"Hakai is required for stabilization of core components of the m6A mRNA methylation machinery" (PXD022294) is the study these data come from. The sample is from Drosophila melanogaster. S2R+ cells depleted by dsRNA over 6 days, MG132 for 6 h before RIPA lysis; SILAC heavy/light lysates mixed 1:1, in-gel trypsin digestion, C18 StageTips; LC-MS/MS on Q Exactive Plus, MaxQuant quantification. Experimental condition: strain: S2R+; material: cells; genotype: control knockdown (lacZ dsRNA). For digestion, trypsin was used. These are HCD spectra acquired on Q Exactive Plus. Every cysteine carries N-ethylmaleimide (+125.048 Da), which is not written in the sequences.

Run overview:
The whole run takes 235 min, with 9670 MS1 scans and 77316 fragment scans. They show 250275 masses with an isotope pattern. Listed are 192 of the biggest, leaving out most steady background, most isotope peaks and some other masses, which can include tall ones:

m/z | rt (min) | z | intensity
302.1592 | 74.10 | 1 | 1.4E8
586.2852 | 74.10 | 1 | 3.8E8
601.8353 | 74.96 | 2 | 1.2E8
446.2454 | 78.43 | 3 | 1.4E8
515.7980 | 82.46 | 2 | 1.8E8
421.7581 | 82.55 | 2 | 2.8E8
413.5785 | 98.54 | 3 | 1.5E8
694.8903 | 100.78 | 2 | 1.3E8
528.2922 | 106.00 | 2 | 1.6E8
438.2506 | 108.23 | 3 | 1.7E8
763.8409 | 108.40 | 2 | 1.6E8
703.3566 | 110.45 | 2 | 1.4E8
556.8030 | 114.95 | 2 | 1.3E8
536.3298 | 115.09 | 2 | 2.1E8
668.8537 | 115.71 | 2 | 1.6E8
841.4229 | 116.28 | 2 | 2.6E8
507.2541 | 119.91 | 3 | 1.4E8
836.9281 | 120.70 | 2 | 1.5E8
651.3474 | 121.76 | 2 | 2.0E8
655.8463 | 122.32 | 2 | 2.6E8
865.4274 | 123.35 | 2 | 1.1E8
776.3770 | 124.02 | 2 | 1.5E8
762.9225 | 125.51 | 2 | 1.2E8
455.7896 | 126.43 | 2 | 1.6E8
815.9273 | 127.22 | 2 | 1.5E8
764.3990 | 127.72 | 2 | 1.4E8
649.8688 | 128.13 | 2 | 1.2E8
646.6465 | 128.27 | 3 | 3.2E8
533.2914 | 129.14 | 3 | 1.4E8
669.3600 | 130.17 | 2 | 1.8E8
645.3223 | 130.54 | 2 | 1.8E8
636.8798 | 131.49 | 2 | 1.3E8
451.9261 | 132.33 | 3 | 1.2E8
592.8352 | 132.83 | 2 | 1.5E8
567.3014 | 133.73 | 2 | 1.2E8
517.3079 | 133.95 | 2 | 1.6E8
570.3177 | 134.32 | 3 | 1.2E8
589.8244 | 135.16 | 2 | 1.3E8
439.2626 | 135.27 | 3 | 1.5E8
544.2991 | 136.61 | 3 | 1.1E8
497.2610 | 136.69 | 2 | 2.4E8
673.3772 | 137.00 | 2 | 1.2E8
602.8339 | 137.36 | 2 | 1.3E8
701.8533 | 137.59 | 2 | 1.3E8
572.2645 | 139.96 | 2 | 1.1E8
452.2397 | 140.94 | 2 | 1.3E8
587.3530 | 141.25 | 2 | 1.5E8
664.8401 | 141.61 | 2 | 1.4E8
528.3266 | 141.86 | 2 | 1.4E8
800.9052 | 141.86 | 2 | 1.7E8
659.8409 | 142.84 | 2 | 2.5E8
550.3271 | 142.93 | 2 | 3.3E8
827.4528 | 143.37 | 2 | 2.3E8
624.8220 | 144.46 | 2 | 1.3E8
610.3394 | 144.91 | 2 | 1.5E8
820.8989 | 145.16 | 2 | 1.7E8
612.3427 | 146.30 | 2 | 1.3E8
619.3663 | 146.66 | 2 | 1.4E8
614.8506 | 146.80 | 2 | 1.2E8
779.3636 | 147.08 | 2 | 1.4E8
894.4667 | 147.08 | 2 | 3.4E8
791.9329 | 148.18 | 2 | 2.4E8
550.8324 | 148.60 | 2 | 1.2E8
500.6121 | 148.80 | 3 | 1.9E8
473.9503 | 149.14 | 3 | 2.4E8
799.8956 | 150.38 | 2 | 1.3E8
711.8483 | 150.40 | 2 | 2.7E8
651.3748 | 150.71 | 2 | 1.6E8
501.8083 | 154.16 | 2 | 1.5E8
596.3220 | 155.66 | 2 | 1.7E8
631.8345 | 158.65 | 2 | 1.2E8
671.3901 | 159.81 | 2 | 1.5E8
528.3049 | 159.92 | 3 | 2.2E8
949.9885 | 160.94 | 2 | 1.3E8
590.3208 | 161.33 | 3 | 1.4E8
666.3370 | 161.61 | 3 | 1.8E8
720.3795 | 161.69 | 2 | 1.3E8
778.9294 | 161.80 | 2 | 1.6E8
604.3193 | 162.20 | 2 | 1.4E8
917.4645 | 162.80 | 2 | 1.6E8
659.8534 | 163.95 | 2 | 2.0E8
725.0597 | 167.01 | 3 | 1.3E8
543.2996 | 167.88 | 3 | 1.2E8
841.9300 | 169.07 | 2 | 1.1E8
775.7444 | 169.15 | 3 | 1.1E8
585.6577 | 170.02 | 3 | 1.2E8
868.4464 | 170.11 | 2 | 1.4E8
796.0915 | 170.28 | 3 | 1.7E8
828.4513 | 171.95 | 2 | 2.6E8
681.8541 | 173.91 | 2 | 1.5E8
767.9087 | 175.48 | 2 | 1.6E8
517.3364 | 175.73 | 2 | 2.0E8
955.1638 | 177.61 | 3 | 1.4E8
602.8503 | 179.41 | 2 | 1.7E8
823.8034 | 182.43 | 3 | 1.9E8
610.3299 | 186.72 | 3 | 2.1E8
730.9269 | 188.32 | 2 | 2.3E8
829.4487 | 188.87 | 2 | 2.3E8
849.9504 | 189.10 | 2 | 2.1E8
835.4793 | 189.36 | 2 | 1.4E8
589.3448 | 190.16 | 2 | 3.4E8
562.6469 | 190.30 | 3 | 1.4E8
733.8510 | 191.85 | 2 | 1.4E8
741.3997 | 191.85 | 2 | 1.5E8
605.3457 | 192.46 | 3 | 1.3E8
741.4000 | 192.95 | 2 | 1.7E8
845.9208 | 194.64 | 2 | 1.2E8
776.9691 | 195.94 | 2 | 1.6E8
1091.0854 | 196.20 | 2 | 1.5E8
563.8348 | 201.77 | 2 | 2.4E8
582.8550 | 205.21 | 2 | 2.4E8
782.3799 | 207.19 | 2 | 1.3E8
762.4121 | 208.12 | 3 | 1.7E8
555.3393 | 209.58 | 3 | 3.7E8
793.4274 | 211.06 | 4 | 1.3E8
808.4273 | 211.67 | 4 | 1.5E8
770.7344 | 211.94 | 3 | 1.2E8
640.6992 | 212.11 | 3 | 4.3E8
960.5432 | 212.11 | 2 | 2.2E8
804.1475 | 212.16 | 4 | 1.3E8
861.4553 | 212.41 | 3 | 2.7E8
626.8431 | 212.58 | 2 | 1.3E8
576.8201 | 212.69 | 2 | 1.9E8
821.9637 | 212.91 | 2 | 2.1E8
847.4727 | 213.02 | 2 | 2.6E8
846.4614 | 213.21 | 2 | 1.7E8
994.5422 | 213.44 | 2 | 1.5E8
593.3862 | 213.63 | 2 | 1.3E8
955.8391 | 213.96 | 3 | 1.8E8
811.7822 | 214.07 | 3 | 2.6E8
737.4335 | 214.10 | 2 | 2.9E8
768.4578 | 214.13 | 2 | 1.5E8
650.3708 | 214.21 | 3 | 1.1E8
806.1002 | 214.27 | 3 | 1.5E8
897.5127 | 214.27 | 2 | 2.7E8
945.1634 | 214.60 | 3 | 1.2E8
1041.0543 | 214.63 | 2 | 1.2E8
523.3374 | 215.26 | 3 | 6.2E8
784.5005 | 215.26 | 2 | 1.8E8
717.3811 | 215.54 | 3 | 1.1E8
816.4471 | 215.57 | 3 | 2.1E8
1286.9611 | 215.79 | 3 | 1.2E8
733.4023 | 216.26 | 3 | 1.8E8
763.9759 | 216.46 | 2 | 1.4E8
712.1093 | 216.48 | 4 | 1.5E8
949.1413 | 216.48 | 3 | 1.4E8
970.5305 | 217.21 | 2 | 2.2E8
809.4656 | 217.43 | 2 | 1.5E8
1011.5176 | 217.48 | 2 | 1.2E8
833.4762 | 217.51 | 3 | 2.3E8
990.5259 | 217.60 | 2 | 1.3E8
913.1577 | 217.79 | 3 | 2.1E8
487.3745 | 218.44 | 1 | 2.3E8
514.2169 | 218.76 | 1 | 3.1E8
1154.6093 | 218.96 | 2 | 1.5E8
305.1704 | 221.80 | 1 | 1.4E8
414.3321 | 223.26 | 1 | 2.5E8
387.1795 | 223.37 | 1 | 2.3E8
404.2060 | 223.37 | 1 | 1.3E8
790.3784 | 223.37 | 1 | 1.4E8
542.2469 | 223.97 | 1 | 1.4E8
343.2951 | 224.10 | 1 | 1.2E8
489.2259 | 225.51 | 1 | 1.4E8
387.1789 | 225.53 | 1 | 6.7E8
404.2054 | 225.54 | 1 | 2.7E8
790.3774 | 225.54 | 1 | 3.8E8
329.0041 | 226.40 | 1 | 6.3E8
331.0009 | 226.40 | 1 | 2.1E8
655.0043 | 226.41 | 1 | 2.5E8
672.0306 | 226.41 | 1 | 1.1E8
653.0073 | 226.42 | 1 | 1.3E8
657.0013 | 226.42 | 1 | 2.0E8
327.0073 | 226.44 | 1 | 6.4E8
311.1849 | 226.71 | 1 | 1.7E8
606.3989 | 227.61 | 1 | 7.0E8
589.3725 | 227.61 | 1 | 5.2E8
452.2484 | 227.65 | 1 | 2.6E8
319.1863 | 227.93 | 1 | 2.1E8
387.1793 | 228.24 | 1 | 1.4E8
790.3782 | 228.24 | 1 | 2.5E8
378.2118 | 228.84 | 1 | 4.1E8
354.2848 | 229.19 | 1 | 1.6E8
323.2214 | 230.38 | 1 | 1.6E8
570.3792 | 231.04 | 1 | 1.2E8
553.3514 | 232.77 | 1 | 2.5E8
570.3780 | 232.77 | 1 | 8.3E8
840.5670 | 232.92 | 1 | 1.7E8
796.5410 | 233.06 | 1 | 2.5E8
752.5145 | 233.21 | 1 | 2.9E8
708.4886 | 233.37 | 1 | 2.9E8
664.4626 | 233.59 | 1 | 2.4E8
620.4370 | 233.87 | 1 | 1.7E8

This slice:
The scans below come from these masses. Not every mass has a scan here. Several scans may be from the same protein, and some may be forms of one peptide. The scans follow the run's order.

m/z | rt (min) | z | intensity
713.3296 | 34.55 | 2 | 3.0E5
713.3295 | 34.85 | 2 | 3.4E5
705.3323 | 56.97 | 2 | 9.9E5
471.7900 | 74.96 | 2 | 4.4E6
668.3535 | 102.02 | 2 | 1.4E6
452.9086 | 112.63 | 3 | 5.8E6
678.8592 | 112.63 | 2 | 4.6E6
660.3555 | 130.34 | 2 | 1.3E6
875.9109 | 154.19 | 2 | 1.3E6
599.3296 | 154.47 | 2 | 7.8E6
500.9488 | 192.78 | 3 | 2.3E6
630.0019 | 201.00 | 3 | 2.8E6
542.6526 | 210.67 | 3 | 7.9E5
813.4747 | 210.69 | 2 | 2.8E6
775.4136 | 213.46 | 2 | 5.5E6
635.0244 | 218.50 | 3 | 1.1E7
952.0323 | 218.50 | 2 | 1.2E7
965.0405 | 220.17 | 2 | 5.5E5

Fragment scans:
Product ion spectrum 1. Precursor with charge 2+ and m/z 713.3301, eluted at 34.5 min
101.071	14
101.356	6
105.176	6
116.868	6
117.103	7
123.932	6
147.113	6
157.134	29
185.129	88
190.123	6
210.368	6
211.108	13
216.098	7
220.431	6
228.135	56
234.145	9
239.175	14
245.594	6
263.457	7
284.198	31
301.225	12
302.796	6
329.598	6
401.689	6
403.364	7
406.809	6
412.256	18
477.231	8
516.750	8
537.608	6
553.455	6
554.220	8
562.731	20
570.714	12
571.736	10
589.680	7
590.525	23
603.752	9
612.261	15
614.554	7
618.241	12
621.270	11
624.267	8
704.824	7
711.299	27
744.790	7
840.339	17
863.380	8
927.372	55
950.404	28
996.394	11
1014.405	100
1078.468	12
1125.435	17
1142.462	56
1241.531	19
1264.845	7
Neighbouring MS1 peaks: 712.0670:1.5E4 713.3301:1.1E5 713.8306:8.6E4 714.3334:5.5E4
Hits:
- LAVQSSESM[+15.9949]ENSK 99%
From: Serine/threonine-protein kinase mTor (mTor, Q9VK45)
Ion assignments: 101.071 immonium Q; 147.113 y1; 157.134 a2; 185.129 b2; 216.098 internal-QS; 228.135 internal-VQ; 234.145 y2; 284.198 b3; 412.256 b4; 477.231 y4; 562.731 y10-H2O++; 571.736 y10++; 612.261 y11-H2O++; 621.270 y11++; 624.267 y5; 704.824 p-NH3++; 711.299 y6; 840.339 y7; 863.380 y8-CH4SO; 927.372 y8; 950.404 y9-CH4SO; 996.394 y9-H2O; 1014.405 y9; 1078.468 b10; 1125.435 y10-NH3; 1142.462 y10; 1241.531 y11

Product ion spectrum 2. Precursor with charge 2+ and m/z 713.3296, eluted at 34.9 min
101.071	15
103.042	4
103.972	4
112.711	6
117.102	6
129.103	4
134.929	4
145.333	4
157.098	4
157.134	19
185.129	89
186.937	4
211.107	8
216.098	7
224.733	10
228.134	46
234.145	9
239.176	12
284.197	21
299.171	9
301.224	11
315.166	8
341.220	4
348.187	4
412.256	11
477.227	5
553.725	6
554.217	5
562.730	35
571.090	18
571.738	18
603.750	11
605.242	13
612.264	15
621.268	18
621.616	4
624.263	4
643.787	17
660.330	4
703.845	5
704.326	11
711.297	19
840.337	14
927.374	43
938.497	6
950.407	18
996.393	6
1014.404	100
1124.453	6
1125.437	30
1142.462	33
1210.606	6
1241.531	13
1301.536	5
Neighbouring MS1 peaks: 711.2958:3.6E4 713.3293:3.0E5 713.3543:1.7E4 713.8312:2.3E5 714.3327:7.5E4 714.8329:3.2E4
Same precursor as scan 1 and at about the same time. The peaks in common include that scan's y6, y7, y8, y9, y10, y10++, y11 and y11++.
Hits:
- LAVQSSESM[+15.9949]ENSK 99%
From: Serine/threonine-protein kinase mTor (mTor, Q9VK45)
Ion assignments: 101.071 immonium Q; 129.103 y1-H2O; 157.134 a2; 185.129 b2; 216.098 internal-QS; 228.134 internal-VQ; 234.145 y2; 284.197 b3; 299.171 internal-AVQ; 315.166 internal-VQS; 348.187 y3; 412.256 b4; 477.227 y4; 562.730 y10-H2O++; 571.738 y10++; 612.264 y11-H2O++; 621.268 y11++; 624.263 y5; 704.326 p-H2O++; 711.297 y6; 840.337 y7; 927.374 y8; 950.407 y9-CH4SO; 996.393 y9-H2O; 1014.404 y9; 1124.453 y10-H2O; 1125.437 y10-NH3; 1142.462 y10; 1241.531 y11

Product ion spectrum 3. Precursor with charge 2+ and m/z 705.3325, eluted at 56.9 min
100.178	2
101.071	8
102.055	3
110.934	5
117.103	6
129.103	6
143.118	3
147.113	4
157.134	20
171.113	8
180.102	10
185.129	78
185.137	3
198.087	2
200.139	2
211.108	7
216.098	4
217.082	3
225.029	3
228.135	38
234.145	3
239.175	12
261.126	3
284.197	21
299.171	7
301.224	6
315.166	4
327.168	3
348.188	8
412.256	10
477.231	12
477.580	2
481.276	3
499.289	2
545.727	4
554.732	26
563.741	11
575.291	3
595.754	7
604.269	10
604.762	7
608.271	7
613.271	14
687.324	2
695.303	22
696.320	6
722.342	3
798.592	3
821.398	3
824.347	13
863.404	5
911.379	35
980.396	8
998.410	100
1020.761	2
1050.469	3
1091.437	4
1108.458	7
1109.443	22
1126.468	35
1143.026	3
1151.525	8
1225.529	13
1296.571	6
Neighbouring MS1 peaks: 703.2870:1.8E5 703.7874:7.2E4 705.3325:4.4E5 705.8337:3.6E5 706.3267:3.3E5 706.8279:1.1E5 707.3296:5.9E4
Relative to scan 2, the neutral mass is about 15.99 Da lighter. The peaks in common include scan 2's b2, b3, b4, y2, y3 and y4. Shifted by that mass: that scan's y5 to 608.271, y6 to 695.303, y7 to 824.347, y8 to 911.379, y9 to 998.410.
Hits:
- LAVQSSESMENSK 99%
From: Serine/threonine-protein kinase mTor (mTor, Q9VK45)
Ion assignments: 101.071 immonium Q; 102.055 immonium E; 129.103 y1-H2O; 143.118 internal-AV-CO; 147.113 y1; 157.134 a2; 171.113 internal-AV; 185.129 b2; 198.087 internal-QS-H2O; 200.139 internal-VQ-CO; 216.098 internal-QS; 217.082 internal-SE; 228.135 internal-VQ; 234.145 y2; 284.197 b3; 299.171 internal-AVQ; 315.166 internal-VQS; 348.188 y3; 412.256 b4; 477.231 y4; 481.276 b5-H2O; 499.289 b5; 554.732 y10-H2O++; 563.741 y10++; 604.269 y11-H2O++; 604.762 y11-NH3++; 608.271 y5; 613.271 y11++; 695.303 y6; 824.347 y7; 911.379 y8; 980.396 y9-H2O; 998.410 y9; 1108.458 y10-H2O; 1109.443 y10-NH3; 1126.468 y10; 1225.529 y11; 1296.571 y12

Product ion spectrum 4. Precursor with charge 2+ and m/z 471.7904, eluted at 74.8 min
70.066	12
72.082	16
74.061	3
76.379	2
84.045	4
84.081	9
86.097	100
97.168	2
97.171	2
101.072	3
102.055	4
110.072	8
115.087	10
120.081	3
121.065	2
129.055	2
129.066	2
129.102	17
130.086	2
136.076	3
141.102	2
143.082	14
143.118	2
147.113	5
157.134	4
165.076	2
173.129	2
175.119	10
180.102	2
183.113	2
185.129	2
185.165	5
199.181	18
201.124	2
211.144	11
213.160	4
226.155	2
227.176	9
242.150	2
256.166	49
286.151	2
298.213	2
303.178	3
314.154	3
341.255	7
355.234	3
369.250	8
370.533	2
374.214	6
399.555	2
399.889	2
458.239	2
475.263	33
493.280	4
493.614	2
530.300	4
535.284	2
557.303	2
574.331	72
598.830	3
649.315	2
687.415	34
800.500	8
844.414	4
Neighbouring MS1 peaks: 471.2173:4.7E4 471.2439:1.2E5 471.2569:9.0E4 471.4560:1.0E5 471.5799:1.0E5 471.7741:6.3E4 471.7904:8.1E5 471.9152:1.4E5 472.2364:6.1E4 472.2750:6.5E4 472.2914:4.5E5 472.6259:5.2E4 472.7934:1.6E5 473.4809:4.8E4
Hits:
- AALIVTAQR 99%
From: Serine/threonine-protein kinase mTor (mTor, Q9VK45)
Ion assignments: 72.082 immonium V; 74.061 immonium T; 84.045 immonium Q-NH3; 86.097 immonium L/I; 101.072 immonium Q; 115.087 a2; 143.082 b2; 157.134 internal-AL-CO; 173.129 internal-VT-CO; 175.119 y1; 183.113 internal-VT-H2O; 185.129 internal-AL; 185.165 internal-IV-CO; 199.181 internal-LI-CO; 201.124 internal-VT; 213.160 internal-IV; 227.176 internal-LI; 256.166 b3; 286.151 y2-NH3; 298.213 internal-ALI; 303.178 y2; 341.255 a4; 369.250 b4; 374.214 y3; 458.239 y4-NH3; 475.263 y4; 557.303 y5-NH3; 574.331 y5; 687.415 y6; 800.500 y7

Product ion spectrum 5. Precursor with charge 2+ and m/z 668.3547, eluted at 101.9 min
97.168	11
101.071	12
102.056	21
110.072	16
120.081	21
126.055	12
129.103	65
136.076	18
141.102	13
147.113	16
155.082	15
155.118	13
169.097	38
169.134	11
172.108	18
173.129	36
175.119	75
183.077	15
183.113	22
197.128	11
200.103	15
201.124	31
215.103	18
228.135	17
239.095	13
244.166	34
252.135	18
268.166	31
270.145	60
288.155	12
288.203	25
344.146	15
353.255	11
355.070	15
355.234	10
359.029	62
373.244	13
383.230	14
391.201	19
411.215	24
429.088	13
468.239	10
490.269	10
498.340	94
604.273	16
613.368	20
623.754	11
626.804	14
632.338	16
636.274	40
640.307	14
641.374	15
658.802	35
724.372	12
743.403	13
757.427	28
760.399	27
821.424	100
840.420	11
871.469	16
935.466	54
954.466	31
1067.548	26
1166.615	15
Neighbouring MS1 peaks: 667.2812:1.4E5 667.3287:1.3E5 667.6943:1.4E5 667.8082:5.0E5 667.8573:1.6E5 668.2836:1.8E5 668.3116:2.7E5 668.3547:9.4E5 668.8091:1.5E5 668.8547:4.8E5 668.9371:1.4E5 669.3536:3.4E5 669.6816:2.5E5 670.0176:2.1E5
Hits:
- LSSINPAYVM[+15.9949]PK 99%
From: Serine/threonine-protein kinase mTor (mTor, Q9VK45)
Ion assignments: 129.103 y1-H2O; 136.076 immonium Y; 147.113 y1; 173.129 a2; 183.113 b2-H2O; 201.124 b2; 244.166 y2; 270.145 b3-H2O; 288.155 b3; 383.230 b4-H2O; 391.201 y3; 411.215 y7++; 468.239 y8++; 490.269 y4; 724.372 y6; 757.427 y7-CH4SO; 821.424 y7; 871.469 y8-CH4SO; 935.466 y8

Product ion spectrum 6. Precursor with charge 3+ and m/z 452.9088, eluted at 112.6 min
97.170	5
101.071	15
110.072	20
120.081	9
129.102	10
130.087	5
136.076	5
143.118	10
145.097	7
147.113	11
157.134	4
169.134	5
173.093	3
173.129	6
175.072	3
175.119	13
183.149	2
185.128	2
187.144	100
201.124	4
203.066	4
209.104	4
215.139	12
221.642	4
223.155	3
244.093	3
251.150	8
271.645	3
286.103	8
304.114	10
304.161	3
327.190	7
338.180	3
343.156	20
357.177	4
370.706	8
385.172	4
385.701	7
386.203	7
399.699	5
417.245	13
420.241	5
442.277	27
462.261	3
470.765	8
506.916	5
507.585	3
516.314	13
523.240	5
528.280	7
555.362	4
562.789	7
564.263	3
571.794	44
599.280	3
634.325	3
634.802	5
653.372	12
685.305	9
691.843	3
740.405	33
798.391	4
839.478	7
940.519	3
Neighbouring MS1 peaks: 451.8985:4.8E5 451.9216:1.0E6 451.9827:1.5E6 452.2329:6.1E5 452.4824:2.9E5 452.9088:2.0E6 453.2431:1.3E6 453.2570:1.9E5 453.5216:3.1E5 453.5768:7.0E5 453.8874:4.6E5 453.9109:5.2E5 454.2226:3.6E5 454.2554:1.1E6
Hits:
- TLSDTVSHVIER 99%
From: Serine/threonine-protein kinase mTor (mTor, Q9VK45)
Ion assignments: 110.072 immonium H; 173.129 internal-LS-CO; 175.072 internal-SD-CO; 175.119 y1; 187.144 a2; 201.124 internal-LS; 203.066 internal-SD; 215.139 b2; 286.103 internal-SDT-H2O; 304.114 internal-SDT; 304.161 y2; 327.190 y5++; 370.706 y6++; 417.245 y3; 420.241 y7++; 470.765 y8++; 516.314 y4; 528.280 y9++; 562.789 y10-H2O++; 571.794 y10++; 653.372 y5; 740.405 y6; 839.478 y7; 940.519 y8

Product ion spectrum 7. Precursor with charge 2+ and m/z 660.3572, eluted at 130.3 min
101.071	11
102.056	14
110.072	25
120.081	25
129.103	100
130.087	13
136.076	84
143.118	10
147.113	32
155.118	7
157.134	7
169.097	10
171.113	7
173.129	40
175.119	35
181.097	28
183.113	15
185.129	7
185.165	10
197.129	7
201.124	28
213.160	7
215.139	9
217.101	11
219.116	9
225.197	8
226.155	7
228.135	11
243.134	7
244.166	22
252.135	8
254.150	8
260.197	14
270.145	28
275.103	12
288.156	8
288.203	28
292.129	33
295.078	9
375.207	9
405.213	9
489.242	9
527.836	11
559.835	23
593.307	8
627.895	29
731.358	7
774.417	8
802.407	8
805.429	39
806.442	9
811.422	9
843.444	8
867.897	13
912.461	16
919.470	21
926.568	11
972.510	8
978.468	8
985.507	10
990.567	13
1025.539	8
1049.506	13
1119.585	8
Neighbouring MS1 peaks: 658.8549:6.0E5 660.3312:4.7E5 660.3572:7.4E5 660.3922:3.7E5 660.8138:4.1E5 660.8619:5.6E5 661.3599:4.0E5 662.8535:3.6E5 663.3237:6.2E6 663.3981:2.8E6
Against scan 5, this peptide measures about 15.99 Da lighter. Shared peaks include scan 5's b2, b3, y1 and y2. Shifted by that mass: that scan's y3 to 375.207, y7 to 805.429, y8 to 919.470.
Hits:
- LSSINPAYVMPK 99%
From: Serine/threonine-protein kinase mTor (mTor, Q9VK45)
Ion assignments: 129.103 y1-H2O; 130.087 y1-NH3; 136.076 immonium Y; 147.113 y1; 173.129 a2; 183.113 b2-H2O; 201.124 b2; 226.155 y2-H2O; 244.166 y2; 270.145 b3-H2O; 288.156 b3; 375.207 y3; 805.429 y7; 919.470 y8; 1119.585 y10

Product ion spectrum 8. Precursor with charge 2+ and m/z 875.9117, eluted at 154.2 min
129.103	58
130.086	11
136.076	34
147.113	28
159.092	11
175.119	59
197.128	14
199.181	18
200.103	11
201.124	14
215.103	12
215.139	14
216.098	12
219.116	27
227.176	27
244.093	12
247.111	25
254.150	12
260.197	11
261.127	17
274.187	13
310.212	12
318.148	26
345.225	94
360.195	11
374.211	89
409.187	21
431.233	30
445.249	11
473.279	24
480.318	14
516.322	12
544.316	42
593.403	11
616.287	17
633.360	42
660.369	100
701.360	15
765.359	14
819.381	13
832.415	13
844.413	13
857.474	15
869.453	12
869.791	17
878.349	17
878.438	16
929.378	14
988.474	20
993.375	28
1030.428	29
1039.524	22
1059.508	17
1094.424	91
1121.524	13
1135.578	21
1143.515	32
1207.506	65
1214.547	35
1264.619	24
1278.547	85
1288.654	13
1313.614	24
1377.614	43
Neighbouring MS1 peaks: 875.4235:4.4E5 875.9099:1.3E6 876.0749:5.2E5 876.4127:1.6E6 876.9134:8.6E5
Hits:
- LLM[+15.9949]VAITDM[+15.9949]DCNVR 99%
From: Serine/threonine-protein kinase mTor (mTor, Q9VK45)
Ion assignments: 175.119 y1; 199.181 a2; 227.176 b2; 274.187 y2; 310.212 b3-CH4SO; 318.148 internal-M[+15.9949]VA; 360.195 internal-LM[+15.9949]V; 374.211 b3; 431.233 internal-LM[+15.9949]VA; 473.279 b4; 480.318 b5-CH4SO; 516.322 a5; 544.316 b5; 593.403 b6-CH4SO; 616.287 y4; 878.349 y6; 929.378 y7-CH4SO; 993.375 y7; 1030.428 y8-CH4SO; 1094.424 y8; 1143.515 y9-CH4SO; 1207.506 y9; 1214.547 y10-CH4SO; 1278.547 y10; 1313.614 y11-CH4SO; 1377.614 y11

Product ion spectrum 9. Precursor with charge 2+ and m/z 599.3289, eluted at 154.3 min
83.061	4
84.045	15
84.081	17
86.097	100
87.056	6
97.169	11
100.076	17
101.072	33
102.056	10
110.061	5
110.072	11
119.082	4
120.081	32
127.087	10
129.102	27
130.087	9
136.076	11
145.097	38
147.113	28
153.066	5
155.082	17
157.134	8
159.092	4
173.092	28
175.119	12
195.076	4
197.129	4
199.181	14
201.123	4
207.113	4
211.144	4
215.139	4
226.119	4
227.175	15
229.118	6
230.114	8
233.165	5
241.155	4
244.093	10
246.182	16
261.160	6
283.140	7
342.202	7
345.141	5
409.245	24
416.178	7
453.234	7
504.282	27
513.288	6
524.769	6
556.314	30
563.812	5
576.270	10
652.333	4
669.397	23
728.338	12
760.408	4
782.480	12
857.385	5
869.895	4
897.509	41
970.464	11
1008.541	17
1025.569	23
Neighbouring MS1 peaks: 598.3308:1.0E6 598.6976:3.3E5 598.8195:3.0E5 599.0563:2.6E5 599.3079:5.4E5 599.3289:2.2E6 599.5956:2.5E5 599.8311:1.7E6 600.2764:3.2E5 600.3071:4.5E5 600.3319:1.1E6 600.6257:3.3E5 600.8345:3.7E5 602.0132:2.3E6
Hits:
- ATQDLLFYVK 99%
From: Serine/threonine-protein kinase mTor (mTor, Q9VK45)
Ion assignments: 84.045 immonium Q-NH3; 84.081 immonium K-NH3; 86.097 immonium L/I; 101.072 immonium Q; 120.081 immonium F; 129.102 y1-H2O; 130.087 y1-NH3; 136.076 immonium Y; 145.097 a2; 147.113 y1; 155.082 b2-H2O; 173.092 b2; 199.181 internal-LL-CO; 201.123 internal-DL-CO; 227.175 internal-LL; 229.118 internal-DL; 230.114 internal-TQ; 233.165 internal-LF-CO; 244.093 internal-QD; 246.182 y2; 261.160 internal-LF; 283.140 b3-H2O; 342.202 internal-DLL; 345.141 internal-TQD; 409.245 y3; 416.178 b4; 504.282 y8-H2O++; 513.288 y8++; 556.314 y4; 563.812 y9++; 669.397 y5; 782.480 y6; 897.509 y7; 1008.541 y8-NH3; 1025.569 y8

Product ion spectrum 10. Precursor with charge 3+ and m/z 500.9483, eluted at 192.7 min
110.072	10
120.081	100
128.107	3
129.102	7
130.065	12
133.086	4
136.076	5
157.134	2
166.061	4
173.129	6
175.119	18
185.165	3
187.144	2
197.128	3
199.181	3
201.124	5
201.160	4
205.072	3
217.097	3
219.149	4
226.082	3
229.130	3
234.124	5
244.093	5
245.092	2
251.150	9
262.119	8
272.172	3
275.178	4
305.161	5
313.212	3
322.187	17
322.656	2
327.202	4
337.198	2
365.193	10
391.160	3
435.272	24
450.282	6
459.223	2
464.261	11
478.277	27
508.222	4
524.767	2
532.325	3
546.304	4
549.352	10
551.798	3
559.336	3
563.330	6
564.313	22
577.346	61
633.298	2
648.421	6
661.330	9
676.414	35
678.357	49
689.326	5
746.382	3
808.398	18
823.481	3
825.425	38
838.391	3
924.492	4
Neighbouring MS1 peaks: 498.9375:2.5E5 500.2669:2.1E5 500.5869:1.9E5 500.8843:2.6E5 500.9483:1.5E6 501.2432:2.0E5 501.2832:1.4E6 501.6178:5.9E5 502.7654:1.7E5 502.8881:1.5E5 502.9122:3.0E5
Hits:
- IHGGLVVFNELFR 99%
From: Serine/threonine-protein kinase mTor (mTor, Q9VK45)
Ion assignments: 110.072 immonium H; 120.081 immonium F; 175.119 y1; 226.082 internal-NE-H2O; 234.124 internal-FN-CO; 244.093 internal-NE; 251.150 b2; 262.119 internal-FN; 305.161 y2-NH3; 322.187 y2; 327.202 internal-GGLV; 337.198 a4; 365.193 b4; 391.160 internal-FNE; 435.272 y3; 450.282 a5; 478.277 b5; 546.304 y4-H2O; 549.352 a6; 559.336 b6-H2O; 564.313 y4; 577.346 b6; 648.421 a7; 661.330 y5-NH3; 676.414 b7; 678.357 y5; 808.398 y6-NH3; 823.481 b8; 825.425 y6; 924.492 y7

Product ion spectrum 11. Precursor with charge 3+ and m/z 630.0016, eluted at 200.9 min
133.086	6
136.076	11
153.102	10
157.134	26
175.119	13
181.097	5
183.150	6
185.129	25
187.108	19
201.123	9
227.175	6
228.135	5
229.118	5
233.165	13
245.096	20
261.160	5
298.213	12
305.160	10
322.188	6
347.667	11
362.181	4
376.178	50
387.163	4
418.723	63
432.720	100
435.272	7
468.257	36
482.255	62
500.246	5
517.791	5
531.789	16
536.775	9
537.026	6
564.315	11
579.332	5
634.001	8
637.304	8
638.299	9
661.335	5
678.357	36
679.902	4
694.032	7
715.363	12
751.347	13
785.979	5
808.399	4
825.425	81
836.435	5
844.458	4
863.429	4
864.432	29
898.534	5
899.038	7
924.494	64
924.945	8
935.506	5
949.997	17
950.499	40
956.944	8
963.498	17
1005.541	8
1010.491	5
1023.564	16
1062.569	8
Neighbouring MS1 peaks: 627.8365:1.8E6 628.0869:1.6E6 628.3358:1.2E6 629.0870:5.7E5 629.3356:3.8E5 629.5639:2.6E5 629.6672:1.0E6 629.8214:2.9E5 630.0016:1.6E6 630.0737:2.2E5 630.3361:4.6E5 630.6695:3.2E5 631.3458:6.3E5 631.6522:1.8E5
Hits:
- DDRIHGGLVVFNELFR isolated at M+1 99%
From: Serine/threonine-protein kinase mTor (mTor, Q9VK45)
Ion assignments: 175.119 y1; 228.135 internal-GGL; 233.165 internal-LF-CO; 261.160 internal-LF; 305.160 y2-NH3; 322.188 y2; 347.667 b6++; 376.178 b7++; 387.163 b3; 432.720 b8++; 435.272 y3; 482.255 b9++; 500.246 b4; 531.789 b10++; 564.315 y4; 637.304 b5; 661.335 y5-NH3; 678.357 y5; 751.347 b7; 808.399 y6-NH3; 825.425 y6; 836.435 a8; 864.432 b8; 924.494 y7; 935.506 a9; 963.498 b9; 1023.564 y8; 1062.569 b10

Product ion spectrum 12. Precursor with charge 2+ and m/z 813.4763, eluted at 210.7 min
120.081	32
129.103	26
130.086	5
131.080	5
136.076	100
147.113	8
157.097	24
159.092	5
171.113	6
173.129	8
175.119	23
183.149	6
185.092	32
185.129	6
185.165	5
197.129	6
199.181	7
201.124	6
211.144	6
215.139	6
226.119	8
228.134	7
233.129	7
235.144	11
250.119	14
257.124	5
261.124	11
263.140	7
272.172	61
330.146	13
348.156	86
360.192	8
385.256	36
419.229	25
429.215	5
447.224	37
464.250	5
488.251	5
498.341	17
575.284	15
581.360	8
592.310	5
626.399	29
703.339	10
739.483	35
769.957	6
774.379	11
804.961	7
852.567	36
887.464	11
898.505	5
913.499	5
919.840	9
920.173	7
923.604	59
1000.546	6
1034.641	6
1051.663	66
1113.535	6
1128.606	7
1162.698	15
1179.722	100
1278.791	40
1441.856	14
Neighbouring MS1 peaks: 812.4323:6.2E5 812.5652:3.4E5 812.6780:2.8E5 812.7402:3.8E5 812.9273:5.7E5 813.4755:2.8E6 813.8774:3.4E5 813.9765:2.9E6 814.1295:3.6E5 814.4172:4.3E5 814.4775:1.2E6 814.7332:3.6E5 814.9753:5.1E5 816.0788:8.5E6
Hits:
- SPYVQQALLQILPR 99%
From: Serine/threonine-protein kinase mTor (mTor, Q9VK45)
Ion assignments: 136.076 immonium Y; 157.097 a2; 175.119 y1; 183.149 internal-LP-CO; 185.092 b2; 185.129 internal-AL; 211.144 internal-LP; 228.134 internal-VQ; 233.129 internal-PY-CO; 235.144 internal-YV-CO; 257.124 internal-QQ; 261.124 internal-PY; 263.140 internal-YV; 272.172 y2; 330.146 b3-H2O; 348.156 b3; 360.192 internal-PYV; 385.256 y3; 419.229 a4; 429.215 b4-H2O; 447.224 b4; 488.251 internal-PYVQ; 498.341 y4; 575.284 b5; 626.399 y5; 703.339 b6; 739.483 y6; 769.957 y13++; 774.379 b7; 804.961 p-NH3++; 852.567 y7; 887.464 b8; 923.604 y8; 1000.546 b9; 1034.641 y9-NH3; 1051.663 y9; 1128.606 b10; 1162.698 y10-NH3; 1179.722 y10; 1278.791 y11; 1441.856 y12

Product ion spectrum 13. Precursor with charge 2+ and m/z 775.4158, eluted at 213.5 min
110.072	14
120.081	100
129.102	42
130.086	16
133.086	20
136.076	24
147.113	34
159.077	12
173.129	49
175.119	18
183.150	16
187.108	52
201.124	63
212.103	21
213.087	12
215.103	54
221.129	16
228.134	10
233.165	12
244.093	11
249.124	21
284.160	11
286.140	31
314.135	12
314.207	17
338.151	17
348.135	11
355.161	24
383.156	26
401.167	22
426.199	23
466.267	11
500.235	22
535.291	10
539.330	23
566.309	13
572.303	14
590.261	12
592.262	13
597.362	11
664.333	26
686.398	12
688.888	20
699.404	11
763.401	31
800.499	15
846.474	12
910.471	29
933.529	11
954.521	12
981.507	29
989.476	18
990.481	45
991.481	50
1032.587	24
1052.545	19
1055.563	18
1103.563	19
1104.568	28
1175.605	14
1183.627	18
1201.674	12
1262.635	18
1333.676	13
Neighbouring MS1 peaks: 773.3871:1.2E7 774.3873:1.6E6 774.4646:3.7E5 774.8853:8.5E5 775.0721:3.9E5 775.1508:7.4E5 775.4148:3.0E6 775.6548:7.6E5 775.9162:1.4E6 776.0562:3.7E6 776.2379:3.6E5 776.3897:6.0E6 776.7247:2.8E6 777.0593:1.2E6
Hits:
- [+42.0106]-STTSVVQQFVNGLK 60%
- anything else 40%
From: Serine/threonine-protein kinase mTor (mTor, Q9VK45), if the peptide is right
Ion assignments: 120.081 immonium F; 129.102 y1-H2O; 130.086 y1-NH3; 147.113 y1; 213.087 b2-H2O; 314.135 b3-H2O; 401.167 b4-H2O; 500.235 b5-H2O; 933.529 y8; 1032.587 y9; 1201.674 y11-NH3
Probably mixed in: SLISTITDENEAAAFVEM[+15.9949]LQK (3+, m/z 776.06): 201.124 b2; 314.207 b3; 535.291 y4; 664.333 y5; 763.401 y6; 910.471 y7; 981.507 y8; 1052.545 y9

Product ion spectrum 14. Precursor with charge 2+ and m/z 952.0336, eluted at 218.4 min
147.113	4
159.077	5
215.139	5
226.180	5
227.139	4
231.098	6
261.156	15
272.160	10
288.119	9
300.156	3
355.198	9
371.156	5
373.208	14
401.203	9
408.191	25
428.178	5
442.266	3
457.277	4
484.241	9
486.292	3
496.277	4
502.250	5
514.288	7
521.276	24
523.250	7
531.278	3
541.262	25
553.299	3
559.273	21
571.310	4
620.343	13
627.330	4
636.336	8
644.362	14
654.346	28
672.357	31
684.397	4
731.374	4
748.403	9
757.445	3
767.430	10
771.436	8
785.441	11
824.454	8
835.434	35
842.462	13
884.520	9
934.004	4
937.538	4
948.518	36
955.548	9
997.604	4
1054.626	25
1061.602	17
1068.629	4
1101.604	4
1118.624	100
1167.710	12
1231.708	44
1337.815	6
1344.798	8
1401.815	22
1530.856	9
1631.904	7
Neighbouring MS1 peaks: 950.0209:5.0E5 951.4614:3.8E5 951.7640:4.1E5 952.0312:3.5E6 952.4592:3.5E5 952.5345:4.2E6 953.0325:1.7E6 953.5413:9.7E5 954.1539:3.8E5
Hits:
- SAITEGLIGILSQVLM[+15.9949]NK 99%
From: Serine/threonine-protein kinase mTor (mTor, Q9VK45)
Ion assignments: 147.113 y1; 159.077 b2; 215.139 internal-IT; 231.098 internal-TE; 261.156 y2; 272.160 b3; 288.119 internal-TEG; 300.156 internal-EGL; 355.198 b4-H2O; 373.208 b4; 401.203 internal-ITEG; 408.191 y3; 442.266 internal-ILSQ; 457.277 y4-CH4SO; 484.241 b5-H2O; 502.250 b5; 521.276 y4; 531.278 a6; 541.262 b6-H2O; 559.273 b6; 620.343 y5; 644.362 a7; 654.346 b7-H2O; 672.357 b7; 731.374 y6-NH3; 748.403 y6; 757.445 a8; 767.430 b8-H2O; 771.436 y7-CH4SO; 785.441 b8; 824.454 b9-H2O; 835.434 y7; 842.462 b9; 884.520 y8-CH4SO; 937.538 b10-H2O; 948.518 y8; 955.548 b10; 997.604 y9-CH4SO; 1054.626 y10-CH4SO; 1061.602 y9; 1068.629 b11; 1101.604 y10-NH3; 1118.624 y10; 1167.710 y11-CH4SO; 1231.708 y11; 1337.815 y13-CH4SO; 1344.798 y12; 1401.815 y13; 1530.856 y14; 1631.904 y15

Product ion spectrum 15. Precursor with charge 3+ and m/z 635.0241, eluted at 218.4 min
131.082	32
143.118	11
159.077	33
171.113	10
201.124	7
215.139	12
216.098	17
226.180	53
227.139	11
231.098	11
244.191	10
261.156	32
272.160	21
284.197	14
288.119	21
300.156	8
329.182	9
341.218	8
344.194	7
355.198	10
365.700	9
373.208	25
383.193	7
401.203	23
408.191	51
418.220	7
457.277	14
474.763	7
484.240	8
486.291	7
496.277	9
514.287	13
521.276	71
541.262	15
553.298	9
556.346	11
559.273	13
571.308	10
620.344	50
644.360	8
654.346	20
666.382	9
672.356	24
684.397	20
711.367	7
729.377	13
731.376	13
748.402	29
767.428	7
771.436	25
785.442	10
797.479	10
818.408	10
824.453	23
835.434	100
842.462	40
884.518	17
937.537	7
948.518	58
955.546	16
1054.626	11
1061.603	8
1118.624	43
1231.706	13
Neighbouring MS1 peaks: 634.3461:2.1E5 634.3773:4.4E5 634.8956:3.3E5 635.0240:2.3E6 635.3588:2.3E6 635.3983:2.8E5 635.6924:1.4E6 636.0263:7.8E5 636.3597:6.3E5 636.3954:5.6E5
Same neutral mass as scan 14, at another charge and at about the same time. The peaks in common include scan 14's y4, y5, y6, y7, y8, y9, y10 and y11.
Hits:
- SAITEGLIGILSQVLM[+15.9949]NK 99%
From: Serine/threonine-protein kinase mTor (mTor, Q9VK45)
Ion assignments: 131.082 y2++; 143.118 internal-GL-CO; 159.077 b2; 171.113 internal-GL; 201.124 internal-LS; 215.139 internal-IT; 216.098 internal-SQ; 231.098 internal-TE; 261.156 y2; 272.160 b3; 284.197 internal-GLI; 288.119 internal-TEG; 300.156 internal-EGL; 329.182 internal-LSQ; 341.218 internal-QVL; 344.194 y3-CH4SO; 355.198 b4-H2O; 373.208 b4; 401.203 internal-ITEG; 408.191 y3; 418.220 y7++; 457.277 y4-CH4SO; 474.763 y8++; 484.240 b5-H2O; 521.276 y4; 541.262 b6-H2O; 556.346 y5-CH4SO; 559.273 b6; 620.344 y5; 644.360 a7; 654.346 b7-H2O; 672.356 b7; 731.376 y6-NH3; 748.402 y6; 767.428 b8-H2O; 771.436 y7-CH4SO; 785.442 b8; 818.408 y7-NH3; 824.453 b9-H2O; 835.434 y7; 842.462 b9; 884.518 y8-CH4SO; 937.537 b10-H2O; 948.518 y8; 955.546 b10; 1054.626 y10-CH4SO; 1061.603 y9; 1118.624 y10; 1231.706 y11

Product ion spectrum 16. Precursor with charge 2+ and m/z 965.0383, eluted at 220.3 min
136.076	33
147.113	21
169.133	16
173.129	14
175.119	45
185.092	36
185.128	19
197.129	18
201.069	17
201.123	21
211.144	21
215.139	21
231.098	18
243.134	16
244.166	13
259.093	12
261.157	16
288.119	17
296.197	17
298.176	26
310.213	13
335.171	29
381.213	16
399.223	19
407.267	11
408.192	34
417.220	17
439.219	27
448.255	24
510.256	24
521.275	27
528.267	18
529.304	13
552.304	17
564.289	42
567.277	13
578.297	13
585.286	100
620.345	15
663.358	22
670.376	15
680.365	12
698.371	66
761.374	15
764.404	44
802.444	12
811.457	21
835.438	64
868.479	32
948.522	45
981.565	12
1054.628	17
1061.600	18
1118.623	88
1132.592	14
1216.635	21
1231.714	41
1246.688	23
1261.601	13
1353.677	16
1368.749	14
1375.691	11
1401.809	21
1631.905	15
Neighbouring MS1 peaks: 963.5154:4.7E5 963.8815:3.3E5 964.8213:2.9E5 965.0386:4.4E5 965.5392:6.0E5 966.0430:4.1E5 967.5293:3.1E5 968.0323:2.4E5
Relative to scan 14, the neutral mass is about 26.01 Da heavier. The peaks in common include scan 14's y5, y7, y8, y9, y10, y11, y13 and y15. Shifted by that mass: that scan's b2 to 185.092, b3 to 298.176, b4 to 399.223, b5 to 528.267, b6 to 585.286.
Hits:
- [+26.0157]-SAITEGLIGILSQVLM[+15.9949]NK 85%
- anything else 15%
From: Serine/threonine-protein kinase mTor (mTor, Q9VK45)
Ion assignments: 147.113 y1; 173.129 internal-LS-CO; 185.092 b2; 185.128 internal-AI; 197.129 internal-IT-H2O; 201.123 internal-LS; 215.139 internal-IT; 231.098 internal-TE; 261.157 y2; 288.119 internal-TEG; 298.176 b3; 381.213 b4-H2O; 399.223 b4; 408.192 y3; 510.256 b5-H2O; 521.275 y4; 528.267 b5; 567.277 b6-H2O; 585.286 b6; 620.345 y5; 670.376 a7; 680.365 b7-H2O; 698.371 b7; 811.457 b8; 835.438 y7; 868.479 b9; 948.522 y8; 981.565 b10; 1054.628 y10-CH4SO; 1061.600 y9; 1118.623 y10; 1231.714 y11; 1401.809 y13; 1631.905 y15

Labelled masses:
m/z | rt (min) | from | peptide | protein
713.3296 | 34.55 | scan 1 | LAVQSSESM[+15.9949]ENSK | mTor
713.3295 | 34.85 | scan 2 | LAVQSSESM[+15.9949]ENSK | mTor
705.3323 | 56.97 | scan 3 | LAVQSSESMENSK | mTor
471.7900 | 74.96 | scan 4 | AALIVTAQR | mTor
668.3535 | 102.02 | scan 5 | LSSINPAYVM[+15.9949]PK | mTor
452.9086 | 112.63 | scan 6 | TLSDTVSHVIER | mTor
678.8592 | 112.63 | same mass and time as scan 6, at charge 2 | TLSDTVSHVIER | mTor
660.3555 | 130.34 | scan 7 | LSSINPAYVMPK | mTor
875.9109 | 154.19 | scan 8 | LLM[+15.9949]VAITDM[+15.9949]DCNVR | mTor
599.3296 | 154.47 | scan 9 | ATQDLLFYVK | mTor
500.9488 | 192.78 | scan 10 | IHGGLVVFNELFR | mTor
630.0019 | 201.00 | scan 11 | DDRIHGGLVVFNELFR isolated at M+1 | mTor
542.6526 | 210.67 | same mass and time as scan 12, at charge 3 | SPYVQQALLQILPR | mTor
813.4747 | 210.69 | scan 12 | SPYVQQALLQILPR | mTor
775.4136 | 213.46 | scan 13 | [+42.0106]-STTSVVQQFVNGLK (uncertain) | mTor, if the peptide is right
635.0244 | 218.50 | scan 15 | SAITEGLIGILSQVLM[+15.9949]NK | mTor
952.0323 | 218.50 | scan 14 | SAITEGLIGILSQVLM[+15.9949]NK | mTor
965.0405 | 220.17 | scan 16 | [+26.0157]-SAITEGLIGILSQVLM[+15.9949]NK | mTor

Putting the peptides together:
- Scans 1, 2, 3, 4, 5, 6, 7, 8, 9, 10, 11, 12, 14, 15 and 16: 10 peptides of Serine/threonine-protein kinase mTor (mTor, Q9VK45). These scans cover residues 25-34, 202-210, 249-264, 370-383, 516-533, 610-648 and 694-705 of its 2470 residues. Scan 13 may belong here too.